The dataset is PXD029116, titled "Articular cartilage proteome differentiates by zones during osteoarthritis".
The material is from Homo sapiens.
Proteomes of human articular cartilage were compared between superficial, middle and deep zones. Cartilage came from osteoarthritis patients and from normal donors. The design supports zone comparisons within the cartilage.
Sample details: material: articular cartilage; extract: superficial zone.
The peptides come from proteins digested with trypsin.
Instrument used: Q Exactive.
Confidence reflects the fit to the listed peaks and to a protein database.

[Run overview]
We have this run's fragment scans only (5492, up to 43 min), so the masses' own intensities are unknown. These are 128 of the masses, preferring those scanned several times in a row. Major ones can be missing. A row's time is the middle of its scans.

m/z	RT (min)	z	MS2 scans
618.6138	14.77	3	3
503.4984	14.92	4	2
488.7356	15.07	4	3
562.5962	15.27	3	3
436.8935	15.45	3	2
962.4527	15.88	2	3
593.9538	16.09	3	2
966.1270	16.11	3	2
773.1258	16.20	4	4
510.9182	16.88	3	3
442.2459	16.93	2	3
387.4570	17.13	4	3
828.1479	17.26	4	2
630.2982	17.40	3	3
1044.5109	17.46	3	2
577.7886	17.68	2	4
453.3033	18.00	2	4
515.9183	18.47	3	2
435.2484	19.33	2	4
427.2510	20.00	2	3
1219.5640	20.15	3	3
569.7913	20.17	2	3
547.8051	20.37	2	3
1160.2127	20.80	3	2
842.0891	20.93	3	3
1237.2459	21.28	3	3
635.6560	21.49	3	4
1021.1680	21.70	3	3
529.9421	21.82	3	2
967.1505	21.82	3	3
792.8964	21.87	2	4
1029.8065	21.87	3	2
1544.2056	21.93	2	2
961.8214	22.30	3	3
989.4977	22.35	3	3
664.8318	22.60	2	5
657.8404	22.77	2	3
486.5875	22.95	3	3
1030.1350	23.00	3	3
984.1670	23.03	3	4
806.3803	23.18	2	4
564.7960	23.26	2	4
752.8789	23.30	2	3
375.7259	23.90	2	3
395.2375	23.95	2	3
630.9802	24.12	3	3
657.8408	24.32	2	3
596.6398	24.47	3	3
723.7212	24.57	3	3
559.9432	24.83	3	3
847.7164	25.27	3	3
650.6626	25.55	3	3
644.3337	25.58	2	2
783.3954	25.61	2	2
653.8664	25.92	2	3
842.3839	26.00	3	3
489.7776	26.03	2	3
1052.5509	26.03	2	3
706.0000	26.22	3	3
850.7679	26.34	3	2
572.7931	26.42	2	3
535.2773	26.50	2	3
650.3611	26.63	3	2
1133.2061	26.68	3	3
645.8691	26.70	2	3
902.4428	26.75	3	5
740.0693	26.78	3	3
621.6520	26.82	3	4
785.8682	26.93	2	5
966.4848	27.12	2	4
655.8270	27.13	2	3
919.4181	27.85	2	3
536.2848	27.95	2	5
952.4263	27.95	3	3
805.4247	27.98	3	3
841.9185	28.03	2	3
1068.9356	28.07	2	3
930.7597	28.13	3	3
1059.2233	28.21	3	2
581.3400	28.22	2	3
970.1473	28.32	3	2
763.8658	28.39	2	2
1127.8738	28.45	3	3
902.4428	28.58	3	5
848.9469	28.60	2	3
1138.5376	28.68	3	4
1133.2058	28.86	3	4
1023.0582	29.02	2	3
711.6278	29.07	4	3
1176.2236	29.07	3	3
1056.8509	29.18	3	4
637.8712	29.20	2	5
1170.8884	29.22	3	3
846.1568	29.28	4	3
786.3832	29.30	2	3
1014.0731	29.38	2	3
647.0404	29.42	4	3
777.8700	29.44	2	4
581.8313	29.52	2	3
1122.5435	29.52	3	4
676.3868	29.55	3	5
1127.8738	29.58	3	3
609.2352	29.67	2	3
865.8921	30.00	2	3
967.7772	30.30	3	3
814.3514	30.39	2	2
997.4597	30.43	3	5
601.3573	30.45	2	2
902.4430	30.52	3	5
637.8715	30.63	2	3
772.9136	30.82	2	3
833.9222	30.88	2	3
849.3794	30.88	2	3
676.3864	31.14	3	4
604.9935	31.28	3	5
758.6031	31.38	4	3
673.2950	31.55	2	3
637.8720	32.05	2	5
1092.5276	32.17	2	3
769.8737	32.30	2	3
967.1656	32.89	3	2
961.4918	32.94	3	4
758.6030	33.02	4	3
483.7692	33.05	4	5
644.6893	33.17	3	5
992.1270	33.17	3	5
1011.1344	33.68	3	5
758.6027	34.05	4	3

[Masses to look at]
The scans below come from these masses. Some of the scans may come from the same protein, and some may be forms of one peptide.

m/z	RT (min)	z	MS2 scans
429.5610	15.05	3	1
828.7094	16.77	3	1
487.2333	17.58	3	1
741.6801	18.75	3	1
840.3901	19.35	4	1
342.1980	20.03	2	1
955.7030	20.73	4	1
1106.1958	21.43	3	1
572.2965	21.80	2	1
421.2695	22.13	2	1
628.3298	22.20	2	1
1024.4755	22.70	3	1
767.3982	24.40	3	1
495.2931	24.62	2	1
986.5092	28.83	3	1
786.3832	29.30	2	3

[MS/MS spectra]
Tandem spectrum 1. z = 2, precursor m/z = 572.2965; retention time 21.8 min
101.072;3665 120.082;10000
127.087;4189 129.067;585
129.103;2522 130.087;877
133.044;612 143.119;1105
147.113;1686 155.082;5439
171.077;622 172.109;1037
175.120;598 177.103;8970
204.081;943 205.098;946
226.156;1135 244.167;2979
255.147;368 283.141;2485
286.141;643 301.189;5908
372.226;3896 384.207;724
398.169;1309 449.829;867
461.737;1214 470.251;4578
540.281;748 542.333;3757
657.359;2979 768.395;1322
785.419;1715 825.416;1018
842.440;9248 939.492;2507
Best candidate: GFPGQDGLAGPK
Confidence in the match: very high
Close rivals: n/a
Identified fragments: Q immonium 101.072, F immonium 120.082, int. PG-28 127.087, int. AG 129.067, y1-18 129.103, y1-17 130.087, y1 147.113, int. PG 155.082, a2 177.103, b2 205.098, y2-18 226.156, y2 244.167, int. PGQ 283.141, int. DGL 286.141, y3 301.189, y4 372.226, y8-18(2+) 384.207, int. PGQD 398.169, y10-17(2+) 461.737, y10(2+) 470.251, y6 542.333, y7 657.359, y8-17 768.395, y8 785.419, y9-17 825.416, y9 842.440, y10 939.492

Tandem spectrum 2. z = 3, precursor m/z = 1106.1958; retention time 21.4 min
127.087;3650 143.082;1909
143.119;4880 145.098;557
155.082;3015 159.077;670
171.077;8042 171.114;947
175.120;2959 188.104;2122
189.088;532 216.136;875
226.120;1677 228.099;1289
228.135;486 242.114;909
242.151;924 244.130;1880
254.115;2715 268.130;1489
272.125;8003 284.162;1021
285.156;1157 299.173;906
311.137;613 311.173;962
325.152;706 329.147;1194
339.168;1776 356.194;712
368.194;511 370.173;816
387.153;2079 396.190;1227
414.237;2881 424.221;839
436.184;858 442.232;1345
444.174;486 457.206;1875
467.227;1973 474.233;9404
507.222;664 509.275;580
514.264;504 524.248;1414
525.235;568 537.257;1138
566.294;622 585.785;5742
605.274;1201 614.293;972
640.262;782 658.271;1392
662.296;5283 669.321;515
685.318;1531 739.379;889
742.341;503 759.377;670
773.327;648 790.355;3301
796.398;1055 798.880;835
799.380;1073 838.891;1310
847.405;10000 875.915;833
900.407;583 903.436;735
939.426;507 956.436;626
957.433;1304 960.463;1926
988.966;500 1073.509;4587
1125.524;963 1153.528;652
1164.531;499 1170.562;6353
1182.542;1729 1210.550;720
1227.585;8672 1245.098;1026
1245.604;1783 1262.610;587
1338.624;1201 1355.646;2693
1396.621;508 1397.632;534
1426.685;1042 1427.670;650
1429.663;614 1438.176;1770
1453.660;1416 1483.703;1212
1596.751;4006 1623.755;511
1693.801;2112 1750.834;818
Best candidate: GLP[Oxidation]GTP[Oxidation]GTDGPKGASGP[Oxidation]AGPP[Oxidation]GAQGPP[Oxidation]GLQGMP[Oxidation]GER
Confidence in the match: very low
Close rivals: GLP[Oxidation]GTP[Oxidation]GTDGP[Oxidation]KGASGPAGPP[Oxidation]GAQGPP[Oxidation]GLQGMP[Oxidation]GER (very low)
Identified fragments (top candidate): int. GP-28 127.087, int. P[Oxidation]G-28 143.082, a2 143.119, int. GP 155.082, int. GT 159.077, int. P[Oxidation]G 171.077, b2 171.114, y1 175.120, int. AGP 226.120, int. GP[Oxidation]A 242.114, int. LQ 242.151, int. P[Oxidation]GT-18 254.115, int. GPP[Oxidation] 268.130, int. P[Oxidation]GT 272.125, b3 284.162, int. GLQ 299.173, int. GPP[Oxidation]G 325.152, int. GTP[Oxidation]G 329.147, int. P[Oxidation]AGP 339.168, int. GLQG 356.194, int. P[Oxidation]GAQ 370.173, int. P[Oxidation]GTD 387.153, int. QGPP[Oxidation] 396.190, a5 414.237, b5-18 424.221, b5 442.232, int. P[Oxidation]GTDG 444.174, y4-17 457.206, int. PP[Oxidation]GAQ 467.227, y4 474.233, int. PP[Oxidation]GLQ 509.275, int. PP[Oxidation]GAQG 524.248, y10(2+) 537.257, int. PP[Oxidation]GLQG 566.294, y11(2+) 585.785, y5 605.274, y12(2+) 614.293, y6 662.296, y13-18(2+) 669.321, y7-17 773.327, y7 790.355, y16(2+) 798.880, y16(2+) isotope 799.380, y17-17(2+) 838.891, y17(2+) 847.405, y18(2+) 875.915, y8 903.436, y9 960.463, y10 1073.509, y11-17 1153.528, y11 1170.562, y12-17 1210.550, y12 1227.585, y27(2+) 1245.098, y27(2+) isotope 1245.604, y13-17 1338.624, y13 1355.646, y14 1426.685, y31-17(2+) 1429.663, y31(2+) 1438.176, y15 1483.703, y16 1596.751, b19 1623.755, y17 1693.801, y18 1750.834

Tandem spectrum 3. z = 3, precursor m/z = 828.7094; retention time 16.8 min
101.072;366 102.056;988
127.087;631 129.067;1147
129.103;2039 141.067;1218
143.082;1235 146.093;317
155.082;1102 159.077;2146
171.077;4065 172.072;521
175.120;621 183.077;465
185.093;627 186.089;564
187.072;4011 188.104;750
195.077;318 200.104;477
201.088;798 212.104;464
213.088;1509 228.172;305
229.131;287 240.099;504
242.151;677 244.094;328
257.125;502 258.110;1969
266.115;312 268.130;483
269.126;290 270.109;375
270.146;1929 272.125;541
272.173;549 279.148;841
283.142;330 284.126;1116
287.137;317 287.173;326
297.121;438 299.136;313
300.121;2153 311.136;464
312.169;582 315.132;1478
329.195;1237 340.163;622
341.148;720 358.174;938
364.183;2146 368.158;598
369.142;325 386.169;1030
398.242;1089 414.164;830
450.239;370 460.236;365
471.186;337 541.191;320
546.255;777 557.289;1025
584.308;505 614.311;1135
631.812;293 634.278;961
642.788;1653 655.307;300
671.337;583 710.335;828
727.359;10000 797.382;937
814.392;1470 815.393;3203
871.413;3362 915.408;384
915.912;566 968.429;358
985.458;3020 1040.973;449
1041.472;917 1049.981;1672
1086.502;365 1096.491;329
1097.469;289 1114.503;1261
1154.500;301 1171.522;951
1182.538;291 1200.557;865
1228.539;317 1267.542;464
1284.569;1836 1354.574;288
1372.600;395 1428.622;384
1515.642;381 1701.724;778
Best candidate: GEAGAP[Oxidation]GVKGESGSP[Oxidation]GENGSP[Oxidation]GPMGPR
Confidence in the match: moderate
Close rivals: n/a
Identified fragments: int. AG-28 101.072, E immonium 102.056, int. GP-28 127.087, int. AG 129.067, int. P[Oxidation]G-28 143.082, int. GP 155.082, a2 159.077, int. P[Oxidation]G 171.077, int. NG 172.072, y1 175.120, int. EA-18 183.077, int. AP[Oxidation] 185.093, b2 187.072, int. AGA 200.104, int. EA 201.088, int. VK 228.172, b3-18 240.099, int. EN 244.094, b3 258.110, int. P[Oxidation]GP 268.130, int. P[Oxidation]GV 270.146, y2 272.173, y5(2+) 279.148, a4 287.137, b4-18 297.121, int. GAP[Oxidation]G 299.136, int. P[Oxidation]GE 300.121, y3-17 312.169, b4 315.132, y3 329.195, a5 358.174, y7(2+) 364.183, b5-18 368.158, b5 386.169, int. P[Oxidation]GVK 398.242, int. P[Oxidation]GEN 414.164, y4 460.236, int. P[Oxidation]GENG 471.186, y5 557.289, int. P[Oxidation]GVKGE 584.308, y6 614.311, y13-17(2+) 634.278, y13(2+) 642.788, b8 655.307, y7-17 710.335, y7 727.359, y8 814.392, y9 871.413, y19(2+) 915.408, y19(2+) isotope 915.912, y10-17 968.429, y10 985.458, y22-18(2+) 1040.973, y22-17(2+) 1041.472, y22(2+) 1049.981, b13-17 1096.491, y11-17 1097.469, y11 1114.503, y12-17 1154.500, y12 1171.522, b14-18 1182.538, b14 1200.557, y13-17 1267.542, y13 1284.569, y14-17 1354.574, y15 1428.622, y18 1701.724

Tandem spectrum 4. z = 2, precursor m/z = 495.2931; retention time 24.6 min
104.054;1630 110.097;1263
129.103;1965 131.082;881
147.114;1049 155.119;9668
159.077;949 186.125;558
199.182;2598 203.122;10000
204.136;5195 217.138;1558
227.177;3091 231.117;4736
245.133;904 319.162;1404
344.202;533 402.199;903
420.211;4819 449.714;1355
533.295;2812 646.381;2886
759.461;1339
Best candidate: VMILITDGK
Confidence in the match: very high
Close rivals: n/a
Identified fragments: M immonium 104.054, y1-18 129.103, y1 147.114, y2-18 186.125, int. IL-28 199.182, a2 203.122, y2 204.136, int. MI-28 217.138, int. IL 227.177, b2 231.117, int. MI 245.133, y3 319.162, b3 344.202, y4-18 402.199, y4 420.211, y5 533.295, y6 646.381, y7 759.461

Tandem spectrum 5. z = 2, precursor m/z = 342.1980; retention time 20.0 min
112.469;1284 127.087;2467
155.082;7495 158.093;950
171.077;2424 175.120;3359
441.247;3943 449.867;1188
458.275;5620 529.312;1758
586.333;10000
Best candidate: PGTGVPR
Confidence in the match: high
Close rivals: n/a
Identified fragments: a2 127.087, b2 155.082, y1-17 158.093, y1 175.120, y5 529.312, y6 586.333

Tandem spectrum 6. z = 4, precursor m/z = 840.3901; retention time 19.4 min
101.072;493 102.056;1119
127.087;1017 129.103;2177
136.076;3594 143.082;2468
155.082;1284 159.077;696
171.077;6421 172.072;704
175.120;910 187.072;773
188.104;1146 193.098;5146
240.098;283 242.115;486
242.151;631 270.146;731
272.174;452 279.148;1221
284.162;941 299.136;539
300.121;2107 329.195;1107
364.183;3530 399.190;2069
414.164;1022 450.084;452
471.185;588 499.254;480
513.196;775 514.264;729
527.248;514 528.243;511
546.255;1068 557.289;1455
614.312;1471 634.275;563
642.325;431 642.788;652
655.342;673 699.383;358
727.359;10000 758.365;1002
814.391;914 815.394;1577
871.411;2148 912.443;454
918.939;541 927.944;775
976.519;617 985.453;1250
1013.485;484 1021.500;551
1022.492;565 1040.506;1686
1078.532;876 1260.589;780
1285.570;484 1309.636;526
Best candidate: GYP[Oxidation]GLDGAKGEAGAP[Oxidation]GVKGESGSP[Oxidation]GENGSP[Oxidation]GPMGPR
Confidence in the match: very low
Close rivals: n/a
Identified fragments: E immonium 102.056, int. GP-28 127.087, Y immonium 136.076, int. P[Oxidation]G-28 143.082, int. GP 155.082, int. GE-28 159.077, int. P[Oxidation]G 171.077, int. NG 172.072, y1 175.120, int. GE 187.072, a2 193.098, int. GAP[Oxidation] 242.115, int. P[Oxidation]GV 270.146, y2 272.174, y5(2+) 279.148, int. P[Oxidation]GL 284.162, int. GAP[Oxidation]G 299.136, int. P[Oxidation]GE 300.121, y3 329.195, y7(2+) 364.183, y8-17(2+) 399.190, int. P[Oxidation]GEN 414.164, int. P[Oxidation]GENG 471.185, int. P[Oxidation]GLDGA 527.248, y5 557.289, y6 614.312, y13-17(2+) 634.275, y13(2+) 642.788, y7 727.359, y8 814.391, y9 871.411, y10 985.453, b14 1260.589

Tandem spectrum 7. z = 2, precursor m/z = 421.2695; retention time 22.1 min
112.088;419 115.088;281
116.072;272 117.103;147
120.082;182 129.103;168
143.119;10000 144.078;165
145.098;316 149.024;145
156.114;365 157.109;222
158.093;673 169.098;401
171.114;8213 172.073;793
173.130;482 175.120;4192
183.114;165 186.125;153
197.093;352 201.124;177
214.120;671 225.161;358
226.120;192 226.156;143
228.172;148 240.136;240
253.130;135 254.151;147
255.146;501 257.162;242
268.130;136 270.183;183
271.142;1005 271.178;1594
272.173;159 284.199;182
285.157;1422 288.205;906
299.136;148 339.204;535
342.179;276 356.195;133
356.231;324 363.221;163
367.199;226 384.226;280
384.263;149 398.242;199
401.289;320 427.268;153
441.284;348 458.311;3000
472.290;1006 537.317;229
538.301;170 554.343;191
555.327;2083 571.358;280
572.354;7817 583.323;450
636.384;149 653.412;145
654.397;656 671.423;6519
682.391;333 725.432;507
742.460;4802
Best candidate: VAVNGLLR
Confidence in the match: very high
Close rivals: n/a
Identified fragments: R-17 immonium 112.088, a2 143.119, int. NG-28 144.078, y1-18 157.109, y1-17 158.093, b2 171.114, int. NG 172.073, y1 175.120, int. VN-28 186.125, int. VN 214.120, b3 270.183, int. VNG 271.142, y2-17 271.178, int. GLL 284.199, int. AVN 285.157, y2 288.205, int. AVNG 342.179, a4 356.231, y7-17(2+) 363.221, b4-17 367.199, b4 384.226, y3-17 384.263, int. NGLL 398.242, y3 401.289, y4-17 441.284, y4 458.311, y5-17 555.327, y5 572.354, y6-17 654.397, y6 671.423, y7-17 725.432, y7 742.460

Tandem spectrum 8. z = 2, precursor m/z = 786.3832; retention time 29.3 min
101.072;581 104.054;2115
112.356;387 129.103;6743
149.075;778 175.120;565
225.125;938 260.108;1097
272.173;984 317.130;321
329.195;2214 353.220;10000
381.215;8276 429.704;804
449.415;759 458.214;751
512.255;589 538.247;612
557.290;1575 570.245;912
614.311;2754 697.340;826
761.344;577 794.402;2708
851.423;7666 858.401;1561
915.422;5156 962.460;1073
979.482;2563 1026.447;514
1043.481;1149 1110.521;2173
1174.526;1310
Best candidate: QLGVMQGPM[Oxidation]GPMGPR
Confidence in the match: high
Close rivals: QLGVMQGP[Oxidation]MGPMGPR (very low)
Identified fragments (top candidate): a1 101.072, M immonium 104.054, y1 175.120, b2-17 225.125, int. MQ 260.108, y2 272.173, int. MQG 317.130, y3 329.195, b4-17 381.215, y8(2+) 429.704, y9(2+) 458.214, b5-17 512.255, y5 557.290, y6 614.311, b7-17 697.340, y7 761.344, y8-64 794.402, y9-64 851.423, y8 858.401, y9 915.422, y10-64 979.482, y10-17 1026.447, y10 1043.481, y11-64 1110.521, y11 1174.526

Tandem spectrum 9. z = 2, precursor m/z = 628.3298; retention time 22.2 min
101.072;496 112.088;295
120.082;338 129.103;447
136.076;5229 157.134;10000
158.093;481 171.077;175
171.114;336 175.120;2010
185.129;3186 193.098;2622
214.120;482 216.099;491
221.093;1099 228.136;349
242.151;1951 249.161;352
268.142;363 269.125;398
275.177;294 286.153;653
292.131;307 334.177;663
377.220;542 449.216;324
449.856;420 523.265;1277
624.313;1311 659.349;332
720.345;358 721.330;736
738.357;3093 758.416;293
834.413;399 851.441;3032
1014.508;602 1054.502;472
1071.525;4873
Best candidate: AIGYLNTGYQR
Confidence in the match: very high
Close rivals: n/a
Identified fragments: Q immonium 101.072, R-17 immonium 112.088, Y immonium 136.076, a2 157.134, y1-17 158.093, int. IG 171.114, y1 175.120, b2 185.129, int. GY-28 193.098, int. NT 216.099, int. GY 221.093, int. LN 228.136, b3 242.151, y2-17 286.153, int. YQ 292.131, int. IGY 334.177, y3-17 449.216, y4 523.265, y5 624.313, y6-18 720.345, y6-17 721.330, y6 738.357, y7-17 834.413, y7 851.441, y8 1014.508, y9-17 1054.502, y9 1071.525

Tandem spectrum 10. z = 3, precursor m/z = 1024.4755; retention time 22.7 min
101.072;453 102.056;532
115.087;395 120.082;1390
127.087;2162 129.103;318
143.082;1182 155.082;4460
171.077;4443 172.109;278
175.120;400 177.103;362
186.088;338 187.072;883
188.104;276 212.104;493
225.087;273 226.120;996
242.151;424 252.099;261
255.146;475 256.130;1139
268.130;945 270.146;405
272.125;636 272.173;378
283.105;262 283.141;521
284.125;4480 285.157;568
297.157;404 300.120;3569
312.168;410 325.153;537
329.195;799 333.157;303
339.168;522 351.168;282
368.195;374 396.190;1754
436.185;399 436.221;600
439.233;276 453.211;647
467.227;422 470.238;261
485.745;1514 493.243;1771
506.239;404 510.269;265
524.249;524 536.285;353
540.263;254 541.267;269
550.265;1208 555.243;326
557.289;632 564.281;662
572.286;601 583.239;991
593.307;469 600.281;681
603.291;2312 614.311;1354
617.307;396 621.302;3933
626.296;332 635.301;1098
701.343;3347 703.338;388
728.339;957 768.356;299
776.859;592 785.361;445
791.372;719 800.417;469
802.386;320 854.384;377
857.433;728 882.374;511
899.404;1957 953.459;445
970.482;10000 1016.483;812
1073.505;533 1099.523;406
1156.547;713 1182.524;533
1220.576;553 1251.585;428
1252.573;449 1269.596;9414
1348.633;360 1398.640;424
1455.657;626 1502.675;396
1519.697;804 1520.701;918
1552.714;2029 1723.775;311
Best candidate: GPP[Oxidation]GPAGAP[Oxidation]GPQGFQGNPGEP[Oxidation]GEP[Oxidation]GVSGPMGPR
Confidence in the match: moderate
Close rivals: n/a
Identified fragments: Q immonium 101.072, E immonium 102.056, F immonium 120.082, a2 127.087, int. P[Oxidation]G-28 143.082, b2 155.082, int. P[Oxidation]G 171.077, y1 175.120, int. QG 186.088, int. GE 187.072, int. NP 212.104, int. PQ 226.120, y2-17 255.146, b3 268.130, int. P[Oxidation]GV 270.146, y2 272.173, int. GPQ 283.141, int. PGE 284.125, a4 297.157, int. GEP[Oxidation] 300.120, y3-17 312.168, b4 325.153, y3 329.195, int. QGF 333.157, int. P[Oxidation]GPA 339.168, int. P[Oxidation]GPQ 396.190, int. PP[Oxidation]GPA 436.221, int. P[Oxidation]GPQG 453.211, int. P[Oxidation]GPAGA 467.227, y10(2+) 485.745, b6 493.243, y5-17 540.263, b7 550.265, y5 557.289, int. PGEP[Oxidation]GE 583.239, a8 593.307, int. P[Oxidation]GPQGF 600.281, b8-18 603.291, y6 614.311, b8 621.302, y13-18(2+) 626.296, y13(2+) 635.301, y7 701.343, y15(2+) 728.339, y16(2+) 776.859, b10 791.372, y8 800.417, y9 857.433, y10-17 953.459, y10 970.482, b12 1016.483, b13 1073.505, y11 1099.523, y12 1156.547, b14 1220.576, y13-18 1251.585, y13-17 1252.573, y13 1269.596, b15 1348.633, y14 1398.640, y15 1455.657, b17-17 1502.675, b17 1519.697, b17 isotope 1520.701, y16 1552.714, y18 1723.775

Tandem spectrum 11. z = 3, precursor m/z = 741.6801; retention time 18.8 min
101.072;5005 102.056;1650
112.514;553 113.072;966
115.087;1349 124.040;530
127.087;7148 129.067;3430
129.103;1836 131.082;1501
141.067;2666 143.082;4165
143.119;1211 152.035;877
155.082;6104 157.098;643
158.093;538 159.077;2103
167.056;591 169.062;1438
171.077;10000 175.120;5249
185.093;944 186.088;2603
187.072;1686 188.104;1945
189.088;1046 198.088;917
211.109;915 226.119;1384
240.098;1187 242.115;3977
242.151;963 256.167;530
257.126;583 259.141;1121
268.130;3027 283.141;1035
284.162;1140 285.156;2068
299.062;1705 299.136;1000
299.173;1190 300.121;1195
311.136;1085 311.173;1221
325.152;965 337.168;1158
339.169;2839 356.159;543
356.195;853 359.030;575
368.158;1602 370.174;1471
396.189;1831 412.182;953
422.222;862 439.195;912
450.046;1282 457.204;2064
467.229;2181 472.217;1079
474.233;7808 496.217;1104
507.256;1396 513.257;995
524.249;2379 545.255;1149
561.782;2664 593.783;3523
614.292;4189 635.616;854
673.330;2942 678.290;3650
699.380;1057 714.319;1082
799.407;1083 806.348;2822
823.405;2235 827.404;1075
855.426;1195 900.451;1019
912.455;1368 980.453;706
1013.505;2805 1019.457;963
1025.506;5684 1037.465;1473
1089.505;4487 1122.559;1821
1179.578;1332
Best candidate: GASGP[Oxidation]AGPP[Oxidation]GAQGPP[Oxidation]GLQGM[Oxidation]P[Oxidation]GER
Confidence in the match: very low
Close rivals: n/a
Identified fragments: a2 101.072, E immonium 102.056, b2 129.067, y1-17 158.093, y1 175.120, a3 188.104, b3-18 198.088, int. AGP 226.119, int. GP[Oxidation]A 242.115, int. GAQ 257.126, int. GPP[Oxidation] 268.130, int. QGP 283.141, int. P[Oxidation]GL 284.162, int. GP[Oxidation]AG 299.136, int. GLQ 299.173, int. P[Oxidation]GE 300.121, y5(2+) 311.136, int. GPP[Oxidation]G 325.152, int. P[Oxidation]AGP 339.169, int. GLQG 356.195, b5-18 368.158, int. P[Oxidation]GAQ 370.174, int. QGPP[Oxidation] 396.189, b6-18 439.195, b6 457.204, int. PP[Oxidation]GAQ 467.229, y4 474.233, b7-18 496.217, y10-64(2+) 513.257, int. PP[Oxidation]GAQG 524.249, y10(2+) 545.255, y11-64(2+) 561.782, y11(2+) 593.783, y6-64 614.292, y6 678.290, y7 806.348, y9-64 912.455, b12 980.453, b13-18 1019.457, y10-64 1025.506, b13 1037.465, y10 1089.505, y11-64 1122.559, y12-64 1179.578

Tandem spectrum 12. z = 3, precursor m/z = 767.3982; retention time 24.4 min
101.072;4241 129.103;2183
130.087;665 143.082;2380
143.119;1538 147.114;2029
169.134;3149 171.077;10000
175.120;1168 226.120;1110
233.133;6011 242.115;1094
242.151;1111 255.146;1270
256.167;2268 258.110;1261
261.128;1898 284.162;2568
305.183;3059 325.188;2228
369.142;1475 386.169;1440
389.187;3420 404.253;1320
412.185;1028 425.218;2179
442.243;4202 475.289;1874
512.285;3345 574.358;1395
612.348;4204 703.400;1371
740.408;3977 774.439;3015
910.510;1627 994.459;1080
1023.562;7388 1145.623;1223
Best candidate: GVQGPQGEP[Oxidation]GAP[Oxidation]GLP[Oxidation]GIQGLP[Oxidation]GPR
Confidence in the match: very low
Close rivals: n/a
Identified fragments: Q immonium 101.072, a2 129.103, y1 175.120, int. P[Oxidation]GA 242.115, y2-17 255.146, int. P[Oxidation]GL 284.162, int. PQGE 412.185, y4-17 425.218, y4 442.243, y10(2+) 512.285, y6 612.348, y7 740.408, y9 910.510, b11 994.459, y10 1023.562

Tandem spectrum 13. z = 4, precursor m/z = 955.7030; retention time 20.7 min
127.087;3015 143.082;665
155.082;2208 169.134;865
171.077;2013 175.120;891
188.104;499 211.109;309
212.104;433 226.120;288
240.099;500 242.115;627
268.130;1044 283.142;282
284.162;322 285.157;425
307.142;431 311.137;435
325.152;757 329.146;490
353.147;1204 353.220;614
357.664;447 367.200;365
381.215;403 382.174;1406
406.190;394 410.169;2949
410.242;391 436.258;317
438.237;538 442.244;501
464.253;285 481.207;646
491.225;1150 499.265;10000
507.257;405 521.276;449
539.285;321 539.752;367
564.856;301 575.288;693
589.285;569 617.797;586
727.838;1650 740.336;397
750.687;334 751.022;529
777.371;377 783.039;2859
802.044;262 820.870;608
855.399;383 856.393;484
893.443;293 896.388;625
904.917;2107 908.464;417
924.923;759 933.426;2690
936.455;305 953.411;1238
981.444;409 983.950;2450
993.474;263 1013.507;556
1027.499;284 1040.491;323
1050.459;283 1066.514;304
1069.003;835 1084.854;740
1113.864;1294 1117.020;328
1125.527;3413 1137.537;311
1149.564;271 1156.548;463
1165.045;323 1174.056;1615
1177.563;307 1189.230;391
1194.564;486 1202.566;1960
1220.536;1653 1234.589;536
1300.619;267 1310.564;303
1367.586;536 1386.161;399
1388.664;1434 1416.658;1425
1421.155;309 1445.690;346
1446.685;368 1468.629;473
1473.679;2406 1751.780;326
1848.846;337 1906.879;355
Best candidate: NLNLGGAMIWSIDMDDFTGKSC[Carbamidomethyl]NQGPY[Phospho]PLVQAVK
Confidence in the match: very low
Close rivals: QATGQGLEWMGWM[Oxidation]NPNSGNTGYAQKFQGRVTMTR isolated at M+1 (very low)
Identified fragments (top candidate): b2-17 211.109, int. QGP 283.142, int. NLG 285.157, b3-17 325.152, b4-17 438.237, y8(2+) 499.265, y13(2+) 777.371, y14(2+) 820.870, y16-17(2+) 904.917, b21-17(2+) 1125.527, y25(2+) 1468.629

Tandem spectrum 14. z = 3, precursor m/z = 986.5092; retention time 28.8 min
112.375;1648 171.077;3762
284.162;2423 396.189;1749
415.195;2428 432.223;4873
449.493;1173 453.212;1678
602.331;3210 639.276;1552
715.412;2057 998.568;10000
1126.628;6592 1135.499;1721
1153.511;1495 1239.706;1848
Best candidate: GPSGEAGTAGPP[Oxidation]GTP[Oxidation]GPQGLLGAP[Oxidation]GILGLP[Oxidation]GSR
Confidence in the match: very low
Close rivals: n/a
Identified fragments: int. P[Oxidation]G 171.077, int. P[Oxidation]GI 284.162, int. P[Oxidation]GPQ 396.189, y4-17 415.195, y4 432.223, int. P[Oxidation]GPQG 453.212, y6 602.331, b8-18 639.276, y7 715.412, y10 998.568, y12 1126.628, b14-18 1135.499, b14 1153.511, y13 1239.706

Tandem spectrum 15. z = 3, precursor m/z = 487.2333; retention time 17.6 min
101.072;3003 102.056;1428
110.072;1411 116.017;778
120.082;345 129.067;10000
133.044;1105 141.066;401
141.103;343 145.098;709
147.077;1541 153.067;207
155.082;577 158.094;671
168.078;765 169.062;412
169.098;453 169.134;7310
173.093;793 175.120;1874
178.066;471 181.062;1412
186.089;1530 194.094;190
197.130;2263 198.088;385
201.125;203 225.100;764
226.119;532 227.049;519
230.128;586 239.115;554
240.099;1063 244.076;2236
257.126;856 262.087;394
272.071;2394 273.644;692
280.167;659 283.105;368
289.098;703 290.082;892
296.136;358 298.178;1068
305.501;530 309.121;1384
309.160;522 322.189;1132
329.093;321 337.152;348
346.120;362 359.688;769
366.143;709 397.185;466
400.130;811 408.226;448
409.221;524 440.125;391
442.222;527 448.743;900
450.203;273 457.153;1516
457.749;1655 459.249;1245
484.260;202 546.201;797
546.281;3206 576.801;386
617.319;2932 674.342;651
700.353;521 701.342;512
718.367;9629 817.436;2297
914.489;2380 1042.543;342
Best candidate: EC[Carbamidomethyl]QGAPVTASHFR
Confidence in the match: very high
Close rivals: n/a
Identified fragments: Q immonium 101.072, a1 102.056, H immonium 110.072, F immonium 120.082, int. GA 129.067, C(cam) immonium 133.044, int. AP-28 141.103, int. TA-28 145.098, int. TA-18 155.082, y1-17 158.094, int. AP 169.098, int. PV-28 169.134, int. TA 173.093, y1 175.120, int. QG 186.089, int. PV 197.130, int. VT 201.125, int. SH 225.100, int. GAP 226.119, y3(2+) 230.128, int. QGA 257.126, a2 262.087, b2-18 272.071, y4(2+) 273.644, int. PVT-18 280.167, int. C[Carbamidomethyl]Q 289.098, b2 290.082, int. ASH 296.136, int. PVT 298.178, y5(2+) 309.160, y2 322.189, int. C[Carbamidomethyl]QG 346.120, y6(2+) 359.688, int. TASH 397.185, b3-18 400.130, y7(2+) 409.221, y3-17 442.222, y8-18(2+) 448.743, b4-18 457.153, y8(2+) 457.749, y3 459.249, y9-18(2+) 484.260, b5 546.201, y4 546.281, y11-18(2+) 576.801, y5 617.319, y6-18 700.353, y6-17 701.342, y6 718.367, y7 817.436, y8 914.489, y10 1042.543

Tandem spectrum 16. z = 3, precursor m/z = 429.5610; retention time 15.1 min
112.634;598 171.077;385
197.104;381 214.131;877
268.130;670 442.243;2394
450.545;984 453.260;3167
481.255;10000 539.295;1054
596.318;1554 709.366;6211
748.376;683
Best candidate: RGPP[Oxidation]GPP[Oxidation]GPP[Oxidation]GPR
Confidence in the match: moderate
Close rivals: n/a
Identified fragments: int. P[Oxidation]G 171.077, b2-17 197.104, b2 214.131, int. GPP[Oxidation] 268.130, y4 442.243, a5 453.260, b5 481.255, y5 539.295, y6 596.318, y7 709.366, b8 748.376

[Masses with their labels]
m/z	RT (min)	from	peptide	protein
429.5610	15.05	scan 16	RGPP[Oxidation]GPP[Oxidation]GPP[Oxidation]GPR (uncertain)	COL9A1 (or a close relative), if the peptide is right
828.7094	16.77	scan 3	GEAGAP[Oxidation]GVKGESGSP[Oxidation]GENGSP[Oxidation]GPMGPR (uncertain)	COL2A1, if the peptide is right
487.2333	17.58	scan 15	EC[Carbamidomethyl]QGAPVTASHFR	CILP2
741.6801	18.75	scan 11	GASGP[Oxidation]AGPP[Oxidation]GAQGPP[Oxidation]GLQGM[Oxidation]P[Oxidation]GER (only a guess)	COL2A1, if the peptide is right
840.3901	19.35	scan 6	GYP[Oxidation]GLDGAKGEAGAP[Oxidation]GVKGESGSP[Oxidation]GENGSP[Oxidation]GPMGPR (only a guess)	COL2A1, if the peptide is right
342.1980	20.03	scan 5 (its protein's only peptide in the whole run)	PGTGVPR	IQCN (rests on one peptide)
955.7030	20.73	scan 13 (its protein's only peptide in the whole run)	NLNLGGAMIWSIDMDDFTGKSC[Carbamidomethyl]NQGPY[Phospho]PLVQAVK (only a guess)	CHI3L2, if the peptide is right (rests on one peptide)
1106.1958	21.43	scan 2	GLP[Oxidation]GTP[Oxidation]GTDGPKGASGP[Oxidation]AGPP[Oxidation]GAQGPP[Oxidation]GLQGMP[Oxidation]GER (only a guess)	COL2A1, if the peptide is right
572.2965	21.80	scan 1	GFPGQDGLAGPK	COL2A1
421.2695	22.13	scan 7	VAVNGLLR	CILP2
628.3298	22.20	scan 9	AIGYLNTGYQR	A2M
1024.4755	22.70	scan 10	GPP[Oxidation]GPAGAP[Oxidation]GPQGFQGNPGEP[Oxidation]GEP[Oxidation]GVSGPMGPR (uncertain)	COL2A1, if the peptide is right
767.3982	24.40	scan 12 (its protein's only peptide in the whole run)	GVQGPQGEP[Oxidation]GAP[Oxidation]GLP[Oxidation]GIQGLP[Oxidation]GPR (only a guess)	COL16A1, if the peptide is right (rests on one peptide)
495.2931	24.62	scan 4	VMILITDGK	COL12A1
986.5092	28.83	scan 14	GPSGEAGTAGPP[Oxidation]GTP[Oxidation]GPQGLLGAP[Oxidation]GILGLP[Oxidation]GSR (only a guess)	COL1A2, if the peptide is right
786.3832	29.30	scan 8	QLGVMQGPM[Oxidation]GPMGPR (site uncertain)	COL2A1

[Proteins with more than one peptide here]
- Scans 1 and 8: 2 peptides of Collagen alpha-1(II) chain (COL2A1, P02458). These scans cover residues 195-209 and 516-527 of its 1487 residues. Scans 2, 3, 6, 10 and 11 may belong here too.
- Scans 7 and 15: 2 peptides of Cartilage intermediate layer protein 2 (CILP2, Q8IUL8). These scans cover residues 886-898 and 1021-1028 of its 1156 residues.